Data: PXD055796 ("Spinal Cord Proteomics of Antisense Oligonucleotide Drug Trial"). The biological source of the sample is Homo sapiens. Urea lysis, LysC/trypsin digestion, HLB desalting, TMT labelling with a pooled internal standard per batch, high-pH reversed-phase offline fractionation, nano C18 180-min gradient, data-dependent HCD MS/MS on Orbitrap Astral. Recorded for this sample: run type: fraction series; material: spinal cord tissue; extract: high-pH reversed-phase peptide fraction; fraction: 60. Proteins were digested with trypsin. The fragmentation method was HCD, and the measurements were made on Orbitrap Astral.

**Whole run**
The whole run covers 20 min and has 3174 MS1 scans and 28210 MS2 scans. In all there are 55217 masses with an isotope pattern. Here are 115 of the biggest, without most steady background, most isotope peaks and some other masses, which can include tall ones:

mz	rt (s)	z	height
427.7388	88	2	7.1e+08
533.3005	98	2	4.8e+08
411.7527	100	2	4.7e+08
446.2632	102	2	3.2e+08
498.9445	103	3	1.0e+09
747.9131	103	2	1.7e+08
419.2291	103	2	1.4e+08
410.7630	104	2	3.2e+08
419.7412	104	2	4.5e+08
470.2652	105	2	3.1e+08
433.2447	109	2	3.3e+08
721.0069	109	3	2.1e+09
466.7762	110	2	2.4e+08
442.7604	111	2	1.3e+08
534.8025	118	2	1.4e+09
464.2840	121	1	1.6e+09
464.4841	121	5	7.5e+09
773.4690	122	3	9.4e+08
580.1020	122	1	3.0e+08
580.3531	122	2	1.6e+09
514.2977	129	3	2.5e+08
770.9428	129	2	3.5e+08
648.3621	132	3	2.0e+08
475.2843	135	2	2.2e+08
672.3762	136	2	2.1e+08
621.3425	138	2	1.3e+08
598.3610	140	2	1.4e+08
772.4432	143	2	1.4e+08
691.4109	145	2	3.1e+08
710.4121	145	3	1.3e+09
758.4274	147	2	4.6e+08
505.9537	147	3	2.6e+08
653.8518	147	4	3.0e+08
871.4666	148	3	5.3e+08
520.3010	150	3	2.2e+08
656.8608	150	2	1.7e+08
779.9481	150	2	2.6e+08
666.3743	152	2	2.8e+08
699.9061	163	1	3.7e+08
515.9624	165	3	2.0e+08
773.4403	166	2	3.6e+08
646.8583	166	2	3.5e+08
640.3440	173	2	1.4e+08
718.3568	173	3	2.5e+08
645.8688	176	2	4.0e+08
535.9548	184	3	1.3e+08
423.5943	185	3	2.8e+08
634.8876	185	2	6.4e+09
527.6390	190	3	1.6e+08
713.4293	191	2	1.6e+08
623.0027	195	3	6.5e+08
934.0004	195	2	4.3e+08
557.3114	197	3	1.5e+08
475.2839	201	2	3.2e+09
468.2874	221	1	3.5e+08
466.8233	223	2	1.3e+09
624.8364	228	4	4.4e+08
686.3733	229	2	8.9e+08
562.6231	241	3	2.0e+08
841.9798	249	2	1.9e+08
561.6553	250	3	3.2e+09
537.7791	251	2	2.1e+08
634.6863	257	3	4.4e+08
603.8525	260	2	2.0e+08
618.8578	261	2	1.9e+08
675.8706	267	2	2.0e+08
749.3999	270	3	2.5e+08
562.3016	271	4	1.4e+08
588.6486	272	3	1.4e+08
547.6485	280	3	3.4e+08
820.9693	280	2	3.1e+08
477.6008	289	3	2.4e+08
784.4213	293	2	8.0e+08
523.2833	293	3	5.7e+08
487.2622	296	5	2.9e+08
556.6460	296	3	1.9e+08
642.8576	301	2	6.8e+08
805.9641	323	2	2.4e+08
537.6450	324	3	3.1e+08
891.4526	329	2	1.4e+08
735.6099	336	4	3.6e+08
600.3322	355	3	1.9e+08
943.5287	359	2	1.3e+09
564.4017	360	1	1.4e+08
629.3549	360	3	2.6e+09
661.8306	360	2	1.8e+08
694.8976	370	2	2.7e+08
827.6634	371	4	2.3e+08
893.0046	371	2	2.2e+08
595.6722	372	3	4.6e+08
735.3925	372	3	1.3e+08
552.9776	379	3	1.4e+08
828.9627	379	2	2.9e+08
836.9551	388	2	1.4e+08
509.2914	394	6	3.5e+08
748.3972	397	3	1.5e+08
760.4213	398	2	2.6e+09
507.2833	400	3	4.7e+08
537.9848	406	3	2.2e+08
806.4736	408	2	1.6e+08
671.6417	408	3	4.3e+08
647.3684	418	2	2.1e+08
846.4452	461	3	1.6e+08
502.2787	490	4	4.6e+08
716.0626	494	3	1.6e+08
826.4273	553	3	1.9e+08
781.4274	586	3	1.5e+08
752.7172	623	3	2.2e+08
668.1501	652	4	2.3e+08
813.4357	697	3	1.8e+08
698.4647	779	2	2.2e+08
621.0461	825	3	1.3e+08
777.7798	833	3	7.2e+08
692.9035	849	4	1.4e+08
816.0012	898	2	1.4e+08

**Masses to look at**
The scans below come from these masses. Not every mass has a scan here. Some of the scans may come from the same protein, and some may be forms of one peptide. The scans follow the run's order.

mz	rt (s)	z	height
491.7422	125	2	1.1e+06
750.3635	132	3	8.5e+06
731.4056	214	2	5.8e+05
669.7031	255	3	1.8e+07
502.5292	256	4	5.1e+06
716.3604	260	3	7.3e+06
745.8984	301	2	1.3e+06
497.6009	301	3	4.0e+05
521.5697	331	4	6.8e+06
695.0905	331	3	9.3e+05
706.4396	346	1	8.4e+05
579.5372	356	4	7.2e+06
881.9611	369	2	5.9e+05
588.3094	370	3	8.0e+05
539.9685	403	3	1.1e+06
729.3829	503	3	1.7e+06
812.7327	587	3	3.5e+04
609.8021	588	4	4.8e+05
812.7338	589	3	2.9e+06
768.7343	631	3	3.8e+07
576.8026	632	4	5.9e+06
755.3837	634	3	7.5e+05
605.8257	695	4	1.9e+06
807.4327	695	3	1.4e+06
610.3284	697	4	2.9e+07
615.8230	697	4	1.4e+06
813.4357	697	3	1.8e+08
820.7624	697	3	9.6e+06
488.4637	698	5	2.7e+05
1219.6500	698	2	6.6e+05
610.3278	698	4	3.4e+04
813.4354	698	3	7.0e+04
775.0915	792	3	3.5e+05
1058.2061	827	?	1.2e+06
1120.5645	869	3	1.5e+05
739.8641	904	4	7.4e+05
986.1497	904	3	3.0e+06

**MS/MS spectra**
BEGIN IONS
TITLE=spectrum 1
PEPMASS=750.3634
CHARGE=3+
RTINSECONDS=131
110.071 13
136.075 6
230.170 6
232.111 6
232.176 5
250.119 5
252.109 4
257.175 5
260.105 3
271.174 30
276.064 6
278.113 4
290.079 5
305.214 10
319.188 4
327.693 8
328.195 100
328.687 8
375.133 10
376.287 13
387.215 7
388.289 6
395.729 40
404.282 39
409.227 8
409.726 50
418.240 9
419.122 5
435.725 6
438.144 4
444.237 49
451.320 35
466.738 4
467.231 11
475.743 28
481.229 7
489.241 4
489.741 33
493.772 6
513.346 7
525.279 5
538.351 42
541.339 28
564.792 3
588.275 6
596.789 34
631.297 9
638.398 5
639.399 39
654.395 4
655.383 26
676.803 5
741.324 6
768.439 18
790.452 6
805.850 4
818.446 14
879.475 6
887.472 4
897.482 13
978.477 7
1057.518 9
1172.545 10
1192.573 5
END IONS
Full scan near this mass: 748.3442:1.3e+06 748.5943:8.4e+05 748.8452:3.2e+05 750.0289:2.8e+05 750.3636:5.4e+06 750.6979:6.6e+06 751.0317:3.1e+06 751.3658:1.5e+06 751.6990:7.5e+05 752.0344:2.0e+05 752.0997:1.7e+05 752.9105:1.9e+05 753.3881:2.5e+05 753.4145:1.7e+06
Peaks accounted for:
451.320 y1 +K[+304.2071]
538.351 y2 +S
639.399 y3 +T
768.439 y4 +E
897.482 y5 +E
1057.518 y6 +C[+57.0215]
1172.545 y7 +D
404.282 b1 +[+304.2071]-V
541.339 b2 +H
271.174 b2++
655.383 b3 +N
328.195 b3++
818.446 b4 +Y
409.726 b4++
978.477 b5 +C[+57.0215]
489.741 b5++
1192.573 b7 +VD
596.789 b7++
676.803 b8++ +C[+57.0215]
741.324 b9++ +E
805.850 b10++ +E
879.475 y5-H2O
319.188 b3-H2O++
481.229 b5-NH3++
588.275 b7-NH3++
376.287 a1
513.346 a2
790.452 a4
232.111 internal-C[+57.0215]V-CO
250.119 internal-NY-CO
252.109 internal-HN
260.105 internal-C[+57.0215]V
276.064 internal-DC[+57.0215]
278.113 internal-NY
290.079 internal-C[+57.0215]E
375.133 internal-C[+57.0215]VD
419.122 internal-C[+57.0215]EE
438.144 internal-NYC[+57.0215]
110.071 Imm-H
136.075 Imm-Y
305.214 cleaved tag
Potential peptides:
  [+304.2071]-VHNYC[+57.0215]VDC[+57.0215]EETSK[+304.2071]: 99%

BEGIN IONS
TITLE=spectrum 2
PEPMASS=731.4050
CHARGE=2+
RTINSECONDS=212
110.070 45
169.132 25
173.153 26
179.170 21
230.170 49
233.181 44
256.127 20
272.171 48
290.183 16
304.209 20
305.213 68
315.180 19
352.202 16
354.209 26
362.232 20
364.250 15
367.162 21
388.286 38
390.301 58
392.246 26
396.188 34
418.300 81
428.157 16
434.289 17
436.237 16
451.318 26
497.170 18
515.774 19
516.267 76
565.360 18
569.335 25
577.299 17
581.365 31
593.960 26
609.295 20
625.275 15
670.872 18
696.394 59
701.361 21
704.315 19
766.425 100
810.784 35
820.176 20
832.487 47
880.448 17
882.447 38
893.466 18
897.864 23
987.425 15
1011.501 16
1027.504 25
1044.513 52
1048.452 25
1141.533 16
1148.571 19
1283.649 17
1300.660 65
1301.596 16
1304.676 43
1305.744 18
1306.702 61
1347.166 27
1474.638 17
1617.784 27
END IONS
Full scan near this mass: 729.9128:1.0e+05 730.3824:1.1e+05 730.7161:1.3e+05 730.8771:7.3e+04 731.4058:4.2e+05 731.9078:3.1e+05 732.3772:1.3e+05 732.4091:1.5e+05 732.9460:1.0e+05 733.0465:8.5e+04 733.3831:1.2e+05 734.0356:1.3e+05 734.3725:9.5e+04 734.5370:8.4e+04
Peaks accounted for:
451.318 y1 +K[+304.2071]
766.425 y4 +GEE
1044.513 y6 +YD
418.300 b1 +[+304.2071]-I
581.365 b2 +Y
696.394 b3 +D
882.447 b5 +GE
1011.501 b6 +E
434.289 y1-NH3
1027.504 y6-NH3
390.301 a1
305.213 cleaved tag
Potential peptides:
  [+304.2071]-IYDGEEK[+304.2071]: 90%

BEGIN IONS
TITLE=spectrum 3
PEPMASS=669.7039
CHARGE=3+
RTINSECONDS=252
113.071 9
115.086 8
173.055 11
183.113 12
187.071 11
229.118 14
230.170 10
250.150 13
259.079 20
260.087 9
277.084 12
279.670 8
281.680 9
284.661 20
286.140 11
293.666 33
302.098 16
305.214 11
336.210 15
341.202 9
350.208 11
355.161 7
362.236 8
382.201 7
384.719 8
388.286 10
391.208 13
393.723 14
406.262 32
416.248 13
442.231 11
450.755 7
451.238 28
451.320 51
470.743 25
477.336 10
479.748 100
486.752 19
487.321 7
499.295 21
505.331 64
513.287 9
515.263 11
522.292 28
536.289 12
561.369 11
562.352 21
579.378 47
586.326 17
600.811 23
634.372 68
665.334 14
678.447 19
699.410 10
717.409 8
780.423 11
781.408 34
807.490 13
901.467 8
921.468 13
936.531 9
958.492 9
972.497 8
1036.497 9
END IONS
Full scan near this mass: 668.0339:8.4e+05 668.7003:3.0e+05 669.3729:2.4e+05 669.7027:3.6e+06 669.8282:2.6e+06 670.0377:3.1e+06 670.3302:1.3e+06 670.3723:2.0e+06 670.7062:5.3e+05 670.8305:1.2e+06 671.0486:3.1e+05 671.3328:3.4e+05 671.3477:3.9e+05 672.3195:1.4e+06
Peaks accounted for:
451.320 y1 +K[+304.2071]
579.378 y2 +Q
678.447 y3 +V
807.490 y4 +E
936.531 y5 +E
362.236 b1 +[+304.2071]-G
499.295 b2 +H
250.150 b2++
586.326 b3 +S
293.666 b3++
699.410 b4 +L
350.208 b4++
393.723 b5++ +S
901.467 b6 +D
451.238 b6++
958.492 b7 +G
479.748 b7++
536.289 b8++ +L
600.811 b9++ +E
665.334 b10++ +E
561.369 y2-H2O
562.352 y2-NH3
281.680 y2-NH3++
284.661 b3-H2O++
341.202 b4-H2O++
384.719 b5-H2O++
442.231 b6-H2O++
470.743 b7-H2O++
173.055 internal-DG
229.118 internal-EV
260.087 internal-SDG
286.140 internal-DGL
305.214 cleaved tag
Potential peptides:
  [+304.2071]-GHSLSDGLEEVQK[+304.2071]: 99%

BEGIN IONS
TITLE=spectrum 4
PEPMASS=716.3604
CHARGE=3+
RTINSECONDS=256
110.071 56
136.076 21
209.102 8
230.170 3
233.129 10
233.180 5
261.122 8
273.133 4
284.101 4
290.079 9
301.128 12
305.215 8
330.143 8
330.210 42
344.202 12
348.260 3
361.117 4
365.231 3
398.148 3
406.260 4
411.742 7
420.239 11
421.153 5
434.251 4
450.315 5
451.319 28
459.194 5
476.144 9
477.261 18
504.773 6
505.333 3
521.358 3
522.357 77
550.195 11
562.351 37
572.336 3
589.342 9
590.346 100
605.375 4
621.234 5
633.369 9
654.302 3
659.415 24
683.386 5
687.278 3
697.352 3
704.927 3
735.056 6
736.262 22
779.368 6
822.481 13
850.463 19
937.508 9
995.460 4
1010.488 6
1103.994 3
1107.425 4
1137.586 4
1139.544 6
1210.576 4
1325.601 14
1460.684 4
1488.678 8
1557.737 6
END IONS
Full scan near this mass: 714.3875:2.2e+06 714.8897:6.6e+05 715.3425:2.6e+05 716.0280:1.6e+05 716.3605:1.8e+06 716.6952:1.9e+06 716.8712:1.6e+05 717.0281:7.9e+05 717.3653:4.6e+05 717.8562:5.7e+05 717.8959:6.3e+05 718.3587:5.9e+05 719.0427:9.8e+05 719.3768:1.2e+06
Peaks accounted for:
451.319 y1 +K[+304.2071]
522.357 y2 +A
659.415 y3 +H
330.210 y3++
822.481 y4 +Y
411.742 y4++
937.508 y5 +D
504.773 y6++ +A
1137.586 y7 +E
1460.684 y9 +YC[+57.0215]
1557.737 y10 +P
779.368 y10++
420.239 b1 +[+304.2071]-D
477.261 b2 +G
590.346 b3 +L
850.463 b5 +PY
1010.488 b6 +C[+57.0215]
1139.544 b7 +E
1210.576 b8 +A
1325.601 b9 +D
1488.678 b10 +Y
505.333 y2-NH3
572.336 b3-H2O
562.351 a3
209.102 internal-HA
233.129 internal-PY-CO
261.122 internal-PY
273.133 internal-YH-CO
290.079 internal-C[+57.0215]E
301.128 internal-YH
361.117 internal-C[+57.0215]EA
421.153 internal-PYC[+57.0215]
476.144 internal-C[+57.0215]EAD
550.195 internal-PYC[+57.0215]E
621.234 internal-PYC[+57.0215]EA
736.262 internal-PYC[+57.0215]EAD
110.071 Imm-H
136.076 Imm-Y
305.215 cleaved tag
Potential peptides:
  [+304.2071]-DGLPYC[+57.0215]EADYHAK[+304.2071]: 99%

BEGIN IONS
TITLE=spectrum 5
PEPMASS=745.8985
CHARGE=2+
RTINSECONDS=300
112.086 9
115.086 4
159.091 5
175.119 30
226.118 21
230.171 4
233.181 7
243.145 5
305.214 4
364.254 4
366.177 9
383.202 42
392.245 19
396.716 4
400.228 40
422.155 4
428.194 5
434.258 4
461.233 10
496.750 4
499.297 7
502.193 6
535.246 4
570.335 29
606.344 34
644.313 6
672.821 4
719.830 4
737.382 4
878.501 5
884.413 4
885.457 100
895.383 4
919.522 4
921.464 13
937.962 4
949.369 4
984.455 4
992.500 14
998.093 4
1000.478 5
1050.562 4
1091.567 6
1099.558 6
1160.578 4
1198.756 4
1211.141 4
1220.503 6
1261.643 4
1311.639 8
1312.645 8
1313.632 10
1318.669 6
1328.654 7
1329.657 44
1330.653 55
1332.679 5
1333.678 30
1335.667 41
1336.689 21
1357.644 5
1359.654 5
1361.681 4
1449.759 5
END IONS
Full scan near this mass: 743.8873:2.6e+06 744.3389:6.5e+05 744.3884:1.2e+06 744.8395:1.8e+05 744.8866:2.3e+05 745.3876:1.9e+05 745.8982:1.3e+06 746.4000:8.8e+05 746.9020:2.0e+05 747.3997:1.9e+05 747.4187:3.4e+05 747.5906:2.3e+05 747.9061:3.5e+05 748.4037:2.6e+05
Peaks accounted for:
175.119 y1 +R
400.228 y3 +PQ
499.297 y4 +V
570.335 y5 +A
885.457 y7 +WE
1000.478 y8 +D
1099.558 y9 +V
392.245 b1 +[+304.2071]-S
606.344 b3 +VD
921.464 b5 +WE
992.500 b6 +A
1091.567 b7 +V
383.202 y3-NH3
364.254 a1
737.382 p-NH3++
226.118 internal-PQ
502.193 internal-DWEA
112.086 Imm-R-NH3
159.091 Imm-W
305.214 cleaved tag
Potential peptides:
  [+304.2071]-SVDWEAVPQR: 99%

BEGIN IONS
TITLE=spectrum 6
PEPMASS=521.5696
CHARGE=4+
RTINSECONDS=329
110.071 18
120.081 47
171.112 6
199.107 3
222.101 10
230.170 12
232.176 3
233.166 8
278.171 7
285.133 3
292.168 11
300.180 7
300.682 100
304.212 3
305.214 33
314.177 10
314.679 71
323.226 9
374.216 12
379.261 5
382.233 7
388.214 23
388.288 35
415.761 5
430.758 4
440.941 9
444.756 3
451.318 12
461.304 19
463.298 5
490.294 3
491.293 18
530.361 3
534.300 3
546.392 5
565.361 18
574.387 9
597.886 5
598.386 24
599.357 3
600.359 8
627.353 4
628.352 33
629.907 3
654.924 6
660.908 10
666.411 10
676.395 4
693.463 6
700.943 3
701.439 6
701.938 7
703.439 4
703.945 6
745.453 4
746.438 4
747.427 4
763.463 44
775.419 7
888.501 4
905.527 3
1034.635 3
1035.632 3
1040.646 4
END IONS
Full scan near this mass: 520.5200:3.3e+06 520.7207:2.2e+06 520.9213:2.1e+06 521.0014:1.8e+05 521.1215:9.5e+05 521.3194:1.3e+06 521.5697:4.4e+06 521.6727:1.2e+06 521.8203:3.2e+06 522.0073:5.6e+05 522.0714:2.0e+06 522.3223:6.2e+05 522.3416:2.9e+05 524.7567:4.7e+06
Peaks accounted for:
451.318 y1 +K[+304.2071]
565.361 y2 +N
666.411 y3 +T
763.463 y4 +P
382.233 y4++
598.386 y5++ +K[+304.2071]
654.924 y6++ +I
491.293 b1 +[+304.2071]-W
628.352 b2 +H
314.679 b2++
775.419 b3 +F
388.214 b3++
888.501 b4 +I
444.756 b4++
660.908 b5++ +K[+304.2071]
440.941 b5+++
745.453 y4-H2O
746.438 y4-NH3
463.298 a1
600.359 a2
747.427 a3
171.112 internal-PT-CO
199.107 internal-PT
285.133 internal-HF
530.361 internal-K[+304.2071]P
546.392 internal-IK[+304.2071]
693.463 internal-FIK[+304.2071]
110.071 Imm-H
120.081 Imm-F
305.214 cleaved tag
Potential peptides:
  [+304.2071]-WHFIK[+304.2071]PTNK[+304.2071]: 99%

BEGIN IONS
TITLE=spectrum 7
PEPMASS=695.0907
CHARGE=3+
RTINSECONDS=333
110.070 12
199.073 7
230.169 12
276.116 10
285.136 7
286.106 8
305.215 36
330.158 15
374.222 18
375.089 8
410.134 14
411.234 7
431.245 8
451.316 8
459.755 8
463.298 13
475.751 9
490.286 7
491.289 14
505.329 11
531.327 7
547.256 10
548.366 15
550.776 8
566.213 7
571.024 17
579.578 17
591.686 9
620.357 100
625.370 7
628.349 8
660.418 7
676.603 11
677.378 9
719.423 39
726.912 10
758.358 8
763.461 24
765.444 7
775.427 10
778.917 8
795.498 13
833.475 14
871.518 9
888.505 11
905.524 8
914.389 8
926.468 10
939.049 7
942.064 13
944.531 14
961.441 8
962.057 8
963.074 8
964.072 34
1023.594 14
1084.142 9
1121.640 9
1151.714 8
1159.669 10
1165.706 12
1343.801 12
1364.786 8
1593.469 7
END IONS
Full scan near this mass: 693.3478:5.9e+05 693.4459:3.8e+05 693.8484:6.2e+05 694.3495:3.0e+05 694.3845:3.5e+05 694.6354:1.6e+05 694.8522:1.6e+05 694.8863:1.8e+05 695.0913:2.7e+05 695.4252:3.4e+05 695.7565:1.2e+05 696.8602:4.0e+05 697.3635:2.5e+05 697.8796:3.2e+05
The same neutral mass as scan 6, in a different charge state and at about the same time. Shared peaks include scan 6's b1, b2, b3, b4, y1 and y4.
Peaks accounted for:
451.316 y1 +K[+304.2071]
763.461 y4 +PTN
491.289 b1 +[+304.2071]-W
628.349 b2 +H
775.427 b3 +F
888.505 b4 +I
463.298 a1
110.070 Imm-H
305.215 cleaved tag
Potential peptides:
  [+304.2071]-WHFIK[+304.2071]PTNK[+304.2071]: 90%

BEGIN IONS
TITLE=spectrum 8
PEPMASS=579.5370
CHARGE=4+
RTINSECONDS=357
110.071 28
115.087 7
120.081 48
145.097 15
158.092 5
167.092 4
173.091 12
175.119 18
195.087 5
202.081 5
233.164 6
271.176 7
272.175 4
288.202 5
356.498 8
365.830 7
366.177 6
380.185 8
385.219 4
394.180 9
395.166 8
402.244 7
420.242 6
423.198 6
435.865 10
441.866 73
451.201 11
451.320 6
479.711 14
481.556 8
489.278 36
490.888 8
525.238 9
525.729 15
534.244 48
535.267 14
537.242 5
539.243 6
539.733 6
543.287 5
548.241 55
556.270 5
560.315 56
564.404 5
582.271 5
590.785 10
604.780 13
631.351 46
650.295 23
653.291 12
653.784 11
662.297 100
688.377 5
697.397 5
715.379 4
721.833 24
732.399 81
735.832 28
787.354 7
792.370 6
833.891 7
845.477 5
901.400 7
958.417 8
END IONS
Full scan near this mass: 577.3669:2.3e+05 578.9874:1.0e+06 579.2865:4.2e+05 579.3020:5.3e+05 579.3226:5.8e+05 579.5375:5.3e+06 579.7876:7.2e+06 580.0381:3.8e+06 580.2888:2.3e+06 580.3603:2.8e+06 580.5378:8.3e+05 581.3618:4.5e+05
Peaks accounted for:
175.119 y1 +R
288.202 y2 +L
402.244 y3 +N
489.278 y4 +S
560.315 y5 +A
631.351 y6 +A
732.399 y7 +T
845.477 y8 +I
420.242 b1 +[+304.2071]-D
535.267 b2 +D
650.295 b3 +D
787.354 b4 +H
394.180 b4++
901.400 b5 +N
451.201 b5++
958.417 b6 +G
479.711 b6++
548.241 b7++ +H
365.830 b7+++
604.780 b8++ +I
662.297 b9++ +D
441.866 b9+++
735.832 b10++ +F
490.888 b10+++
792.370 b11++ +I
158.092 y1-NH3
271.176 y2-NH3
385.219 y3-NH3
543.287 y5-NH3
715.379 y7-NH3
539.243 b7-H2O++
539.733 b7-NH3++
653.291 b9-H2O++
653.784 b9-NH3++
833.891 b12-H2O++
145.097 internal-TA-CO
167.092 internal-GH-CO
173.091 internal-TA
195.087 internal-GH
202.081 internal-SN
366.177 internal-HID
423.198 internal-GHID
110.071 Imm-H
120.081 Imm-F
Potential peptides:
  [+304.2071]-DDDHNGHIDFITAASNLR: 99%

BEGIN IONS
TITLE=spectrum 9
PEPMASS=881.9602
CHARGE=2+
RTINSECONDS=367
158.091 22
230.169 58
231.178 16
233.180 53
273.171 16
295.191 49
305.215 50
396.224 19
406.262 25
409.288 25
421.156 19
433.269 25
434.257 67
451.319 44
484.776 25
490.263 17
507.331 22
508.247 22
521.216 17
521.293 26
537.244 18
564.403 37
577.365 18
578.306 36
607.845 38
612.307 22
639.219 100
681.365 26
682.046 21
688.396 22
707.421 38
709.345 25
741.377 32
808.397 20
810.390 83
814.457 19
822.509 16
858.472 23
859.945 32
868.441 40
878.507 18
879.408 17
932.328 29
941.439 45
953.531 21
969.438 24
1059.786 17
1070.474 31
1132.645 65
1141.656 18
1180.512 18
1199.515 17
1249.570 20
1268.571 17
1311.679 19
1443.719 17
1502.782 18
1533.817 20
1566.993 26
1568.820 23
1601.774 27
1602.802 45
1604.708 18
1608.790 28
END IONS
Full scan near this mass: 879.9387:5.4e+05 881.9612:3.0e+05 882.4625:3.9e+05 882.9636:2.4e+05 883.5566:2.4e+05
Peaks accounted for:
451.319 y1 +K[+304.2071]
564.403 y2 +L
953.531 y5 +MEE
434.257 b1 +[+304.2071]-E
521.293 b2 +S
578.306 b3 +G
709.345 b4 +M
810.390 b5 +T
941.439 b6 +M
1070.474 b7 +E
1199.515 b8 +E
1311.679 y9-H2O
406.262 a1
421.156 internal-GMTM
305.215 cleaved tag
Potential peptides:
  [+304.2071]-ESGMTMEELK[+304.2071]: 99%

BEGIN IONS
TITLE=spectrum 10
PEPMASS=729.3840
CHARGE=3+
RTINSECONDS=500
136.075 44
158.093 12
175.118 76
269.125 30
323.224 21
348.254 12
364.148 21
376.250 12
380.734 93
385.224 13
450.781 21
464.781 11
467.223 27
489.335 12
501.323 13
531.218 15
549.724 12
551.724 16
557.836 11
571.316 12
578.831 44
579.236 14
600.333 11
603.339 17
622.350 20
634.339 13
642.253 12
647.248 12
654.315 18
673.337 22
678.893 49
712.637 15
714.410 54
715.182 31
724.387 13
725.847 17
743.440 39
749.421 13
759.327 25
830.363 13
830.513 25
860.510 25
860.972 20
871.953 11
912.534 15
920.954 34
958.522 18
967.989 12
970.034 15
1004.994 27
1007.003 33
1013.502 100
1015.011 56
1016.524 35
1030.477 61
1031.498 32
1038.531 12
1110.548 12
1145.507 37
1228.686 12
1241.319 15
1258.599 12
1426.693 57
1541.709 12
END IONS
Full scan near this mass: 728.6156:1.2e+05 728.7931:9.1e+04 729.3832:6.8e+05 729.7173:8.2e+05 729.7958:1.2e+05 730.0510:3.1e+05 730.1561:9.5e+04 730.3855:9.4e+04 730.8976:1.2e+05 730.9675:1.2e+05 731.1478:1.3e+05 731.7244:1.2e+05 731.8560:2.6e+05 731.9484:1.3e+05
Peaks accounted for:
175.118 y1 +R
467.223 y3 +YE
759.327 y5 +YE
830.363 y6 +A
1030.477 y8 +SL
1145.507 y9 +D
1258.599 y10 +L
1426.693 y12 +PA
1541.709 y13 +D
376.250 b1 +[+304.2071]-A
489.335 b2 +L
323.224 b3++ +R
380.734 b4++ +D
464.781 b6++ +PA
578.831 b8++ +LD
622.350 b9++ +S
678.893 b10++ +L
714.410 b11++ +A
158.093 y1-NH3
579.236 y4-NH3
743.440 b4-NH3
348.254 a1
364.148 internal-AYE
136.075 Imm-Y
Potential peptides:
  [+304.2071]-ALRDPALDSLAYEYER: 99%

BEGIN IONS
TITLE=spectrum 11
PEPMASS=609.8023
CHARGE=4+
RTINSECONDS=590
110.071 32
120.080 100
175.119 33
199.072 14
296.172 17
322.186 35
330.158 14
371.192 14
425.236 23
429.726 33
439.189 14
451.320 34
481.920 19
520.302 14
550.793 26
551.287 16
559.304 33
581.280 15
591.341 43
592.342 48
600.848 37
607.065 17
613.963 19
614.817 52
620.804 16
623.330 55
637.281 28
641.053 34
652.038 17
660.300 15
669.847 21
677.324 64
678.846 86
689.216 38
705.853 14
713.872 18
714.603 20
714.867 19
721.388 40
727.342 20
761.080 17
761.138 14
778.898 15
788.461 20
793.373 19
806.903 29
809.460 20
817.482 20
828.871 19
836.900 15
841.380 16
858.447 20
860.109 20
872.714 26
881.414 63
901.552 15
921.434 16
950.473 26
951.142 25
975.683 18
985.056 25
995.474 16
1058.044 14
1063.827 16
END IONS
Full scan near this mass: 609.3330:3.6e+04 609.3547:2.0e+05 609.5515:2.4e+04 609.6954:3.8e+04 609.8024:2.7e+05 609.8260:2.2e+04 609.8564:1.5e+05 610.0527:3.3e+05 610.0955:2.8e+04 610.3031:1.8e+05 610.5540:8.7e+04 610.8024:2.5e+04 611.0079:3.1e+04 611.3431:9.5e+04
Peaks accounted for:
175.119 y1 +R
322.186 y2 +F
677.324 y5 +PEE
881.414 y7 +GF
592.342 b3 +[+304.2071]-GVM
721.388 b4 +E
858.447 b5 +H
429.726 b5++
550.793 b7++ +LE
614.817 b8++ +Q
678.846 b9++ +Q
806.903 b12++ +AQG
660.300 y5-NH3
330.158 y5-H2O++
669.847 b9-H2O++
705.853 b10-NH3++
371.192 internal-LEQ
110.071 Imm-H
120.080 Imm-F
Potential peptides:
  [+304.2071]-GVMEHLEQQAQGFPEEFR: 99%

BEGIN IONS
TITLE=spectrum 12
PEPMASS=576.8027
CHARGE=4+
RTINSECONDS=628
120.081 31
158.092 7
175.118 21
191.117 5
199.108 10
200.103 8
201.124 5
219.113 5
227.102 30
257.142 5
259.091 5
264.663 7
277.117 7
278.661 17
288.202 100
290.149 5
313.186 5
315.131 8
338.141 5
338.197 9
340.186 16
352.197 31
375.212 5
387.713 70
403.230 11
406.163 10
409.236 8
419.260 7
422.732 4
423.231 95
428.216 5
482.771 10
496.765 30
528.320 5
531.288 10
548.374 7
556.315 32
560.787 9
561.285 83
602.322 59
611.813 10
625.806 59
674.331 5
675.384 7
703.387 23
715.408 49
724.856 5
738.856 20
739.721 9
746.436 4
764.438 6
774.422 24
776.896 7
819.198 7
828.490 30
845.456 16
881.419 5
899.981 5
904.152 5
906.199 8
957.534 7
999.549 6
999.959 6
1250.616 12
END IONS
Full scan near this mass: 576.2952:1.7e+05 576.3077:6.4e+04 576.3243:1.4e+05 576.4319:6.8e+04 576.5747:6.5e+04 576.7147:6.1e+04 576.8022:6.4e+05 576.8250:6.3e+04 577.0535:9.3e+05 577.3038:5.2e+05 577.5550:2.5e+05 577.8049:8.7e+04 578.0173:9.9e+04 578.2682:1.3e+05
Peaks accounted for:
175.118 y1 +R
288.202 y2 +I
403.230 y3 +D
531.288 y4 +Q
602.322 y5 +A
715.408 y6 +L
828.490 y7 +L
957.534 y8 +E
419.260 b2 +[+304.2071]-GG
556.315 b3 +H
278.661 b3++
703.387 b4 +F
352.197 b4++
774.422 b5 +A
387.713 b5++
845.456 b6 +A
423.231 b6++
496.765 b7++ +F
561.285 b8++ +E
1250.616 b9 +E
625.806 b9++
674.331 b10++ +P
738.856 b11++ +E
158.092 y1-NH3
257.142 y4-H2O++
528.320 a3
675.384 a4
191.117 internal-FA-CO
199.108 internal-EP-CO
200.103 internal-AQ
219.113 internal-FA
227.102 internal-EP
259.091 internal-EE
277.117 internal-FE
290.149 internal-FAA
313.186 internal-LAQ
315.131 internal-AQD
340.186 internal-PEL
428.216 internal-LAQD
120.081 Imm-F
Potential peptides:
  [+304.2071]-GGHFAAFEEPELLAQDIR: 99%

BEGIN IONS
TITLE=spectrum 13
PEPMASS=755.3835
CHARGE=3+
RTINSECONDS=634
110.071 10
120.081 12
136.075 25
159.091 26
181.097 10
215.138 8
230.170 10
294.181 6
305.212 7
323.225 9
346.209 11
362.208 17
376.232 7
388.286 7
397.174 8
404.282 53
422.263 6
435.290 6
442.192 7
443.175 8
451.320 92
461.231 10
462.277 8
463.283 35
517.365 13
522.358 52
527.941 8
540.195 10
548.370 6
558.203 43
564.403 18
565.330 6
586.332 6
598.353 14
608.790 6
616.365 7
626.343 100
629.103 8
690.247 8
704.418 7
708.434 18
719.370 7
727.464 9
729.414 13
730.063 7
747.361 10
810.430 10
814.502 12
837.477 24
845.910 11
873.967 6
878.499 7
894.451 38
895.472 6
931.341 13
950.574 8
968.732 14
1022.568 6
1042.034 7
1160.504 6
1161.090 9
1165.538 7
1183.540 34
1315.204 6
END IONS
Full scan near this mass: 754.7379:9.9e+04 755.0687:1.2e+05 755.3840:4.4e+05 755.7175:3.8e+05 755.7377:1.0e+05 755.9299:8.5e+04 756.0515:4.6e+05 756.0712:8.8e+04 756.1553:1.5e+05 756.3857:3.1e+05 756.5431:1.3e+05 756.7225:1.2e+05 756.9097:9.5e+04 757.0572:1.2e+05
Peaks accounted for:
451.320 y1 +K[+304.2071]
522.358 y2 +A
708.434 y3 +W
837.477 y4 +E
463.283 b2 +[+304.2071]-SA
626.343 b3 +Y
810.430 b5 +PS
1183.540 b8 +EED
346.209 y3-NH3++
1165.538 b8-H2O
435.290 a2
598.353 a3
443.175 internal-PSEE
558.203 internal-PSEED
136.075 Imm-Y
159.091 Imm-W
305.212 cleaved tag
Potential peptides:
  [+304.2071]-SAYPSEEDMIEWAK[+304.2071]: 99%

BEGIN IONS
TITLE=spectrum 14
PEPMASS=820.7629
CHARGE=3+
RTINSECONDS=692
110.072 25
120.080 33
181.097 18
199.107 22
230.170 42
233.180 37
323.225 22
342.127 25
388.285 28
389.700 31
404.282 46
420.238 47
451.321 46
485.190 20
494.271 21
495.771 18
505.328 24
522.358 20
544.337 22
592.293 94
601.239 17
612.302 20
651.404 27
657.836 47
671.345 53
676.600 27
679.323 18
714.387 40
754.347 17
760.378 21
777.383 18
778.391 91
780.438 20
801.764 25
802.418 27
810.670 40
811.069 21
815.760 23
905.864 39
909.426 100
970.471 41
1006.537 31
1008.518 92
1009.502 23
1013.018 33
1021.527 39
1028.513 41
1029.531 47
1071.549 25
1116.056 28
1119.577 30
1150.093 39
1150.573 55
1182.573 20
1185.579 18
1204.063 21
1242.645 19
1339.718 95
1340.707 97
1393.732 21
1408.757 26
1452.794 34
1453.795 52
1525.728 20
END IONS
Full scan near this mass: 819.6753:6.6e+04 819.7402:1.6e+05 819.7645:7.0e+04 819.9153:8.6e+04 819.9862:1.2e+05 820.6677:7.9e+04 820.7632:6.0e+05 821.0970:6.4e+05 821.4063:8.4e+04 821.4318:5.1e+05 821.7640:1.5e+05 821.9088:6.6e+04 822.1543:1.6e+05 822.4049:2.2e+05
Peaks accounted for:
451.321 y1 +K[+304.2071]
522.358 y2 +A
651.404 y3 +E
802.418 y4 +E[+21.9819]
1028.513 y6 +PE
1242.645 y8 +TI
1339.718 y9 +P
1452.794 y10 +L
420.238 b1 +[+304.2071]-D
592.293 b3 +GD
679.323 b4 +S
778.391 b5 +V
909.426 b6 +M
1008.518 b7 +V
505.328 y2-NH3
760.378 b5-H2O
1453.795 y10 isotope
Potential peptides:
  [+304.2071]-DGDSVMVLPTIPEEEAK[+304.2071] plus a sodium ion in place of a proton (+21.982 Da), site not determined: 90%

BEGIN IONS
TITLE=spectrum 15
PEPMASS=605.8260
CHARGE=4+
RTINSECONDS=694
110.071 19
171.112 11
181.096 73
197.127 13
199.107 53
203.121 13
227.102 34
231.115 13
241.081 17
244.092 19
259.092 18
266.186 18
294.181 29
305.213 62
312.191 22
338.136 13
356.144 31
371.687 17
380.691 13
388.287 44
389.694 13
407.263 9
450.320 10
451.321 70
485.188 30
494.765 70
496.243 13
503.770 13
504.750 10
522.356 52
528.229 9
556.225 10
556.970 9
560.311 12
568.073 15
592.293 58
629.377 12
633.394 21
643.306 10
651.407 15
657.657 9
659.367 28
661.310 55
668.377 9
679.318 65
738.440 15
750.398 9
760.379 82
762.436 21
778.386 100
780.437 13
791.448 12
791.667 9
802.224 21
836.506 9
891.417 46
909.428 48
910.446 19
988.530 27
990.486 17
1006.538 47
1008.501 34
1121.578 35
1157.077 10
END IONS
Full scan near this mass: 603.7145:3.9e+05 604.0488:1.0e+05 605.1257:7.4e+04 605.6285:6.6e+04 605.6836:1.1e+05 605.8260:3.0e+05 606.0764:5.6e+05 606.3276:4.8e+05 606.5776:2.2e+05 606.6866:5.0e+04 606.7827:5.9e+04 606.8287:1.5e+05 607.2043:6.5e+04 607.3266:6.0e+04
Peaks accounted for: no assignments
Potential peptides: unknown

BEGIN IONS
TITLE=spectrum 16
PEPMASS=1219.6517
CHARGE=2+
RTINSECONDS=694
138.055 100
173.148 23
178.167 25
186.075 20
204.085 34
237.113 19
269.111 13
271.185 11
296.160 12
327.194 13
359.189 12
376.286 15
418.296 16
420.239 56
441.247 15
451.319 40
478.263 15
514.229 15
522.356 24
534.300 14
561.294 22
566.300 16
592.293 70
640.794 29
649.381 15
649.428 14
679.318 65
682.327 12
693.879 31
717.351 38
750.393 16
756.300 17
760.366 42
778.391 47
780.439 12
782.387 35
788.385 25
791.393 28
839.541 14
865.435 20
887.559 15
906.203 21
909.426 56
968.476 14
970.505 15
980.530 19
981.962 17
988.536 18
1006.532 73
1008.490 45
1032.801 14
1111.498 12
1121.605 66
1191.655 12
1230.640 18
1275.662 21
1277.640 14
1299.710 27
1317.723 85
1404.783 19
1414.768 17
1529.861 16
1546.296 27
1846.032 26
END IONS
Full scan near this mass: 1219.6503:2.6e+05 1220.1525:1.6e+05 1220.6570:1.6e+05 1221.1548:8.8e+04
Compared with scan 14, this peptide measures about 21.98 Da lighter. Recurring here: that scan's b1, b3, b4, b5, b6, y1 and y2. Shifted by that mass: scan 14's y4 to 780.439, y6 to 1006.532, y9 to 1317.723.
Peaks accounted for:
451.319 y1 +K[+304.2071]
522.356 y2 +A
780.439 y4 +EE
1006.532 y6 +PE
1317.723 y9 +PTI
1529.861 y11 +VL
420.239 b1 +[+304.2071]-D
592.293 b3 +GD
679.318 b4 +S
778.391 b5 +V
909.426 b6 +M
1008.490 b7 +V
988.536 y6-H2O
1299.710 y9-H2O
760.366 b5-H2O
1414.768 b11-H2O
750.393 a5
Potential peptides:
  [+304.2071]-DGDSVMVLPTIPEEEAK[+304.2071]: 99%

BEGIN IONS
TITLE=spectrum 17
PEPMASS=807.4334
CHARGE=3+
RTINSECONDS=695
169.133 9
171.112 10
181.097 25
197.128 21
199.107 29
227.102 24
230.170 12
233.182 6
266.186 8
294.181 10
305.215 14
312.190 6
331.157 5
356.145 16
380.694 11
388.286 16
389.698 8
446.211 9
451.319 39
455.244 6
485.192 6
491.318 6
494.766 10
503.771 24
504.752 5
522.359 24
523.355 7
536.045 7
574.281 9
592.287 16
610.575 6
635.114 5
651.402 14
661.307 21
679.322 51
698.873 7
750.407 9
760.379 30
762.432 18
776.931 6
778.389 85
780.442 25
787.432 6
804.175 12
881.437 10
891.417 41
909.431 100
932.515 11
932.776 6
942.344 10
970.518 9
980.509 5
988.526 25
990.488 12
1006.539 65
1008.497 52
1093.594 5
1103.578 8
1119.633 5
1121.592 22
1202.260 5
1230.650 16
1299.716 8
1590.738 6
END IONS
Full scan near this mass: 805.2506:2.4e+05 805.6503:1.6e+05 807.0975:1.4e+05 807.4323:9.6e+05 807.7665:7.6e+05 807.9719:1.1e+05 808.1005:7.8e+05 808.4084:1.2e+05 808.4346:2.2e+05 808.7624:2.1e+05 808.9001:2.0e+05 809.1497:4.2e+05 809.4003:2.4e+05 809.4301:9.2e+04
Peaks accounted for: no assignments
Potential peptides: unknown

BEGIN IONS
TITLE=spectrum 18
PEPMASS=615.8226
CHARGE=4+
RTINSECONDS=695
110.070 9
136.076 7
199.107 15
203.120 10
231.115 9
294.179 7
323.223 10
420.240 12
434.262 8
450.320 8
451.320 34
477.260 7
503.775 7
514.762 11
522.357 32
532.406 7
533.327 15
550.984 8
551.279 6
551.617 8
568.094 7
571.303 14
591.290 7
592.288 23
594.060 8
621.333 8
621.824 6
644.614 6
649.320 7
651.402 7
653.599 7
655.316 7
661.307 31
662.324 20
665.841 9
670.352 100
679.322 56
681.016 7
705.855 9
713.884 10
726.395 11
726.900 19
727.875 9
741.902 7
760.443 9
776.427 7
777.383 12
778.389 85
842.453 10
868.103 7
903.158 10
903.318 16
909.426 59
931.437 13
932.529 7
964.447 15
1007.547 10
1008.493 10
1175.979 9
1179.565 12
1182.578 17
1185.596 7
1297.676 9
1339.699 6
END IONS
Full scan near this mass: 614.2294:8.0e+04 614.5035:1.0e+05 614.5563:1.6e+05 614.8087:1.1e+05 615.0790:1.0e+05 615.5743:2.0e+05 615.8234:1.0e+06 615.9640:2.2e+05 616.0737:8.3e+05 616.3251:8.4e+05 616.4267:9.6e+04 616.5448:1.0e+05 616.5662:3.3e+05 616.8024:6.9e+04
The same neutral mass as scan 14, in a different charge state and at about the same time. A modification may sit on another residue here, which would move the fragments between the two sites. Shared peaks include that scan's b3, b4, b5, b6, y1, y2, y3 and y9.
Peaks accounted for:
451.320 y1 +K[+304.2071]
522.357 y2 +A
651.402 y3 +E
514.762 y6++ +PE[+21.9819]E
571.303 y7++ +I
621.824 y8++ +T
1339.699 y9 +P
670.352 y9++
726.900 y10++ +L
776.427 y11++ +V
420.240 b1 +[+304.2071]-D
477.260 b2 +G
592.288 b3 +D
679.322 b4 +S
778.389 b5 +V
909.426 b6 +M
1008.493 b7 +V
661.307 b4-H2O
199.107 internal-PT
203.120 internal-VM-CO
231.115 internal-VM
Potential peptides:
  [+304.2071]-DGDSVMVLPTIPEEEAK[+304.2071] with a sodium ion in place of a proton (+21.982 Da); the site is not settled: 90%

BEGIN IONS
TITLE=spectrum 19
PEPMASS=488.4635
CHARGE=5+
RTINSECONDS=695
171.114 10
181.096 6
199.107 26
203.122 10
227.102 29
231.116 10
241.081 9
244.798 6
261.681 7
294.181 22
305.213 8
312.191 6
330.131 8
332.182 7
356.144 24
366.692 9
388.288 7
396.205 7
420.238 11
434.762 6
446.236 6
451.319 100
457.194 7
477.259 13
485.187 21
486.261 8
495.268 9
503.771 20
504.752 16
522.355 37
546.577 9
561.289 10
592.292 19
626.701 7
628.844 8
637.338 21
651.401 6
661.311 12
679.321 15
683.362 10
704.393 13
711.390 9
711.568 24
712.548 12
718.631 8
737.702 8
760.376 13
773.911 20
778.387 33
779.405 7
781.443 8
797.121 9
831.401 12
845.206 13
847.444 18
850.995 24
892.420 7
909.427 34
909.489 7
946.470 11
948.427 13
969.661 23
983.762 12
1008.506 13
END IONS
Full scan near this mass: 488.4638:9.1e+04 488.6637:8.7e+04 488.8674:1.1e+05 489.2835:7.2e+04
Same neutral mass as scan 16, at another charge and at about the same time. The peaks in common include that scan's b1, b3, b4, b5, b6, b7, y1 and y2.
Peaks accounted for:
451.319 y1 +K[+304.2071]
522.355 y2 +A
261.681 y2++
651.401 y3 +E
909.489 y5 +EE
503.771 y6++ +P
420.238 b1 +[+304.2071]-D
477.259 b2 +G
592.292 b3 +D
679.321 b4 +S
778.387 b5 +V
909.427 b6 +M
1008.506 b7 +V
446.236 y5-H2O++
661.311 b4-H2O
760.376 b5-H2O
294.181 internal-LPT-H2O
312.191 internal-LPT
330.131 internal-EEA
356.144 internal-PEE
485.187 internal-PEEE
305.213 cleaved tag
Potential peptides:
  [+304.2071]-DGDSVMVLPTIPEEEAK[+304.2071]: 99%

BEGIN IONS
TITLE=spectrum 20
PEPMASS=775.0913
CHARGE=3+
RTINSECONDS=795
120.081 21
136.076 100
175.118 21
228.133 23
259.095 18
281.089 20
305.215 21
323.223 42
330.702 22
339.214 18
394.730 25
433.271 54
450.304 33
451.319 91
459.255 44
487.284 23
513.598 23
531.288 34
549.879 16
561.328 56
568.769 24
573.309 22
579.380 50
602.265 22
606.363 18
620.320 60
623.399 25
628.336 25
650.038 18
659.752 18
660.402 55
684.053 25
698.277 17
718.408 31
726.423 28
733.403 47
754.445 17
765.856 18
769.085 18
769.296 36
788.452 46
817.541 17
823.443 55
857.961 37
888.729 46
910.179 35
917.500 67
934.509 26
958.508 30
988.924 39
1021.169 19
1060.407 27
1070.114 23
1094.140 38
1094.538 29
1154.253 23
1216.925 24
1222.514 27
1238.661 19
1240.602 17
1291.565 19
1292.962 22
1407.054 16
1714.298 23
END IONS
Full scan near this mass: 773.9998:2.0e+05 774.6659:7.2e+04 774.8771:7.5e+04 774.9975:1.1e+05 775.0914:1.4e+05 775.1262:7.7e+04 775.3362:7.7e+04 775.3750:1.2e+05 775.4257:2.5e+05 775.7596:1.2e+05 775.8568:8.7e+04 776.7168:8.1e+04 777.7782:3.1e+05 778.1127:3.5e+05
Peaks accounted for:
451.319 y1 +K[+304.2071]
579.380 y2 +Q
823.443 y4 +DE
433.271 b1 +[+304.2071]-Q
561.328 b2 +Q
660.402 b3 +V
788.452 b4 +Q
917.500 b5 +E
769.085 p-H2O+++
305.215 cleaved tag
Potential peptides:
  [+304.2071]-QQVQELLDELDEQK[+304.2071]: 99%

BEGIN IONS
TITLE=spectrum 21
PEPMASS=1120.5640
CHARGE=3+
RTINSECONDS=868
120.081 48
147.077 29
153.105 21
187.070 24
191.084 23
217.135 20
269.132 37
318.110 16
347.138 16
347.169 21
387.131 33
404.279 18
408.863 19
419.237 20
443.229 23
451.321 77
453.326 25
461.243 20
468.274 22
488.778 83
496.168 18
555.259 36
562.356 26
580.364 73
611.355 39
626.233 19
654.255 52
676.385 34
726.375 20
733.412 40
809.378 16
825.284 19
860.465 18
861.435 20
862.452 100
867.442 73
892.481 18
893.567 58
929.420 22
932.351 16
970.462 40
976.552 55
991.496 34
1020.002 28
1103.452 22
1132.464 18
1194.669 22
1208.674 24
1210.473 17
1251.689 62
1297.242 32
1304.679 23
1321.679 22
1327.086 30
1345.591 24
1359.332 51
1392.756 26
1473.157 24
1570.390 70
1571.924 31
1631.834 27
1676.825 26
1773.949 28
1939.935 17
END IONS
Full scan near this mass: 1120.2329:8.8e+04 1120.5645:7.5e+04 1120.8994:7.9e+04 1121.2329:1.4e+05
Peaks accounted for:
451.321 y1 +K[+304.2071]
580.364 y2 +E
893.567 y5 +LSI
1194.669 y8 +DAD
1251.689 y9 +G
676.385 b3 +[+304.2071]-EEL
733.412 b4 +G
862.452 b5 +E
1321.679 b9
562.356 y2-H2O
1304.679 b9-NH3
461.243 internal-ELFA
120.081 Imm-F
Potential peptides:
  [+304.2071]-EELGELFAQVPSMGEEGGDADLSIEK[+304.2071] at M+1: 90%

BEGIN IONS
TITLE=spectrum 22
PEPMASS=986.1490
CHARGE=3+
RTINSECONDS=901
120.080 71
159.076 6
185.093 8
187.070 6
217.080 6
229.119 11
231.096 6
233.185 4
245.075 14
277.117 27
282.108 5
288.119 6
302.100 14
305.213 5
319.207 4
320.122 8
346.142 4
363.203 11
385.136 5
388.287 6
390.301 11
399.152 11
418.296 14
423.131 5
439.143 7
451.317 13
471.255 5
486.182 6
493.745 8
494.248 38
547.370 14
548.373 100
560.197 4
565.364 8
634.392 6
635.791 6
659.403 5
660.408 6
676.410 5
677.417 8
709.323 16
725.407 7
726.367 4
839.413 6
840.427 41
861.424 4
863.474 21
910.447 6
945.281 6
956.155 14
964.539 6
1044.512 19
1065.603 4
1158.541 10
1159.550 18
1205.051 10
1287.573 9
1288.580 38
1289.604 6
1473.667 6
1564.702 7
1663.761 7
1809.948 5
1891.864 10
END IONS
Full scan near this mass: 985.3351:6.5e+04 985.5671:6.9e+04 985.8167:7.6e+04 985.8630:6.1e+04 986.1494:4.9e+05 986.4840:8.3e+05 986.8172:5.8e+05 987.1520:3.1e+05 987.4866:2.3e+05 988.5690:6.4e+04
Peaks accounted for:
451.317 y1 +K[+304.2071]
548.373 y2 +P
677.417 y3 +E
863.474 y5 +GE
964.539 y6 +T
418.296 b1 +[+304.2071]-L
565.364 b2 +F
725.407 b3 +C[+57.0215]
840.427 b4 +D
1044.512 b6 +FG
1159.550 b7 +D
1288.580 b8 +E
1564.702 b10 +FE
1663.761 b11 +V
1891.864 b13 +LD
659.403 y3-H2O
390.301 a1
159.076 internal-TG
187.070 internal-GE
217.080 internal-DT
229.119 internal-EV
245.075 internal-DE
277.117 internal-EF
288.119 internal-TGE
302.100 internal-GDE
320.122 internal-DFG
423.131 internal-FC[+57.0215]D
120.080 Imm-F
305.213 cleaved tag
Potential peptides:
  [+304.2071]-LFC[+57.0215]DFGDEFEVLDTTGEEPK[+304.2071]: 99%

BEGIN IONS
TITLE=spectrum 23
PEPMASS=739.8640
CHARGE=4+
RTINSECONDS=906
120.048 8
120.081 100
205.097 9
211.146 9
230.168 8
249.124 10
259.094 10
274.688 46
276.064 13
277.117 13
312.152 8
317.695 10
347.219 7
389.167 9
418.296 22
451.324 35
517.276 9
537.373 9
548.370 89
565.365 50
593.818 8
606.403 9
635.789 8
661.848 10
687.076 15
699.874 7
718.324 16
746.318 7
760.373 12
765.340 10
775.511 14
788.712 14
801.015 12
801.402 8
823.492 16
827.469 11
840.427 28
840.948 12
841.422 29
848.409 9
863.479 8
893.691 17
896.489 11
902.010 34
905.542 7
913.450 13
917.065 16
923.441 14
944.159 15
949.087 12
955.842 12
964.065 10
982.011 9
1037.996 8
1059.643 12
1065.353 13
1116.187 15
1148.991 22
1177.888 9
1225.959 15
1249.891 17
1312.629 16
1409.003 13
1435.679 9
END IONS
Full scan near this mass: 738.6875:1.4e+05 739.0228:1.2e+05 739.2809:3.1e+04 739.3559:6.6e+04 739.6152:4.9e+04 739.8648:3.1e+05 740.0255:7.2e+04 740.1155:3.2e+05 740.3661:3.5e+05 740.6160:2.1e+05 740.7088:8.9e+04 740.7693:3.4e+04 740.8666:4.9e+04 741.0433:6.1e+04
The same neutral mass as scan 22, in a different charge state and at about the same time. Recurring here: scan 22's b1, b2, b4, y1, y2 and y5.
Peaks accounted for:
451.324 y1 +K[+304.2071]
548.370 y2 +P
274.688 y2++
863.479 y5 +GEE
418.296 b1 +[+304.2071]-L
565.365 b2 +F
840.427 b4 +C[+57.0215]D
1435.679 b9
537.373 a2
389.167 internal-TTGE
120.081 Imm-F
Potential peptides:
  [+304.2071]-LFC[+57.0215]DFGDEFEVLDTTGEEPK[+304.2071]: 90%

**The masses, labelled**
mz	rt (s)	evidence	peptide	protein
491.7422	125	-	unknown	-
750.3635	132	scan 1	[+304.2071]-VHNYC[+57.0215]VDC[+57.0215]EETSK[+304.2071]	SPTB
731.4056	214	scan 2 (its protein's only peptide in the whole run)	[+304.2071]-IYDGEEK[+304.2071]	VPS36 (rests on one peptide)
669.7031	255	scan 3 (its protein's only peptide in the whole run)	[+304.2071]-GHSLSDGLEEVQK[+304.2071]	MTX2 (rests on one peptide)
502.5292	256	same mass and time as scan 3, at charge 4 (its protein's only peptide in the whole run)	[+304.2071]-GHSLSDGLEEVQK[+304.2071]	MTX2 (rests on one peptide)
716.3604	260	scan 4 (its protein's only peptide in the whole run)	[+304.2071]-DGLPYC[+57.0215]EADYHAK[+304.2071]	ABLIM2 (rests on one peptide)
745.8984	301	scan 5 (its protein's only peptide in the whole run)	[+304.2071]-SVDWEAVPQR	PRKX (rests on one peptide)
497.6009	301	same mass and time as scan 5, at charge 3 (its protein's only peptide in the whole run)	[+304.2071]-SVDWEAVPQR	PRKX (rests on one peptide)
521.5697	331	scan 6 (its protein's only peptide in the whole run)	[+304.2071]-WHFIK[+304.2071]PTNK[+304.2071]	RELL1 (rests on one peptide)
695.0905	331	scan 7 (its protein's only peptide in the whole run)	[+304.2071]-WHFIK[+304.2071]PTNK[+304.2071]	RELL1 (rests on one peptide)
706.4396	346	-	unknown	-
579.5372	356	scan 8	[+304.2071]-DDDHNGHIDFITAASNLR	UBA6
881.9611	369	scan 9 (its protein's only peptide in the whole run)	[+304.2071]-ESGMTMEELK[+304.2071]	C4BPB (rests on one peptide)
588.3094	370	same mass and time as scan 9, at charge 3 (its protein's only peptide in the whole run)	[+304.2071]-ESGMTMEELK[+304.2071]	C4BPB (rests on one peptide)
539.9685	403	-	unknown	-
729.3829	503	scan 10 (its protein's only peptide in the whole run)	[+304.2071]-ALRDPALDSLAYEYER	TRADD (rests on one peptide)
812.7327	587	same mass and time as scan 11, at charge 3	[+304.2071]-GVMEHLEQQAQGFPEEFR	SPTB
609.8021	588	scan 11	[+304.2071]-GVMEHLEQQAQGFPEEFR	SPTB
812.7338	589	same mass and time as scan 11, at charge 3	[+304.2071]-GVMEHLEQQAQGFPEEFR	SPTB
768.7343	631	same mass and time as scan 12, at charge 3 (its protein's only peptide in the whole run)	[+304.2071]-GGHFAAFEEPELLAQDIR	EPHX1 (rests on one peptide)
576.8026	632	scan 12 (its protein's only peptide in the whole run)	[+304.2071]-GGHFAAFEEPELLAQDIR	EPHX1 (rests on one peptide)
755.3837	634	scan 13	[+304.2071]-SAYPSEEDMIEWAK[+304.2071]	EPS15
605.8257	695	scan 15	unknown	-
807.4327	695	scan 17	unknown	-
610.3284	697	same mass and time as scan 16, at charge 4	[+304.2071]-DGDSVMVLPTIPEEEAK[+304.2071]	PRDX6
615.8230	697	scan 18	[+304.2071]-DGDSVMVLPTIPEEEAK[+304.2071] with a sodium ion in place of a proton (+21.982 Da) (unlocalised)	PRDX6
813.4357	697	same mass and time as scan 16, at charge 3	[+304.2071]-DGDSVMVLPTIPEEEAK[+304.2071]	PRDX6
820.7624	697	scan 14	[+304.2071]-DGDSVMVLPTIPEEEAK[+304.2071] plus a sodium ion in place of a proton (+21.982 Da), site not determined	PRDX6
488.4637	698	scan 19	[+304.2071]-DGDSVMVLPTIPEEEAK[+304.2071]	PRDX6
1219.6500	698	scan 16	[+304.2071]-DGDSVMVLPTIPEEEAK[+304.2071]	PRDX6
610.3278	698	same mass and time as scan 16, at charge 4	[+304.2071]-DGDSVMVLPTIPEEEAK[+304.2071]	PRDX6
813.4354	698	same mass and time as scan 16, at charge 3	[+304.2071]-DGDSVMVLPTIPEEEAK[+304.2071]	PRDX6
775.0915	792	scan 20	[+304.2071]-QQVQELLDELDEQK[+304.2071]	EPS15
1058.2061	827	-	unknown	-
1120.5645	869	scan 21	[+304.2071]-EELGELFAQVPSMGEEGGDADLSIEK[+304.2071] at M+1	SPTB
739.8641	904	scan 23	[+304.2071]-LFC[+57.0215]DFGDEFEVLDTTGEEPK[+304.2071]	UBA6
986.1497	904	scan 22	[+304.2071]-LFC[+57.0215]DFGDEFEVLDTTGEEPK[+304.2071]	UBA6

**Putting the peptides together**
- Scans 1, 11 and 21: 3 peptides of Spectrin beta chain, erythrocytic (SPTB, P11277). These scans cover residues 797-814, 956-968 and 1433-1458 of its 2137 residues.
- Scans 8, 22 and 23: 2 peptides of Ubiquitin-like modifier-activating enzyme 6 (UBA6, A0AVT1). These scans cover residues 195-214 and 852-869 of its 1052 residues.
- Scans 13 and 20: 2 peptides of Epidermal growth factor receptor substrate 15 (EPS15, P42566). These scans cover residues 392-405 and 847-860 of its 896 residues.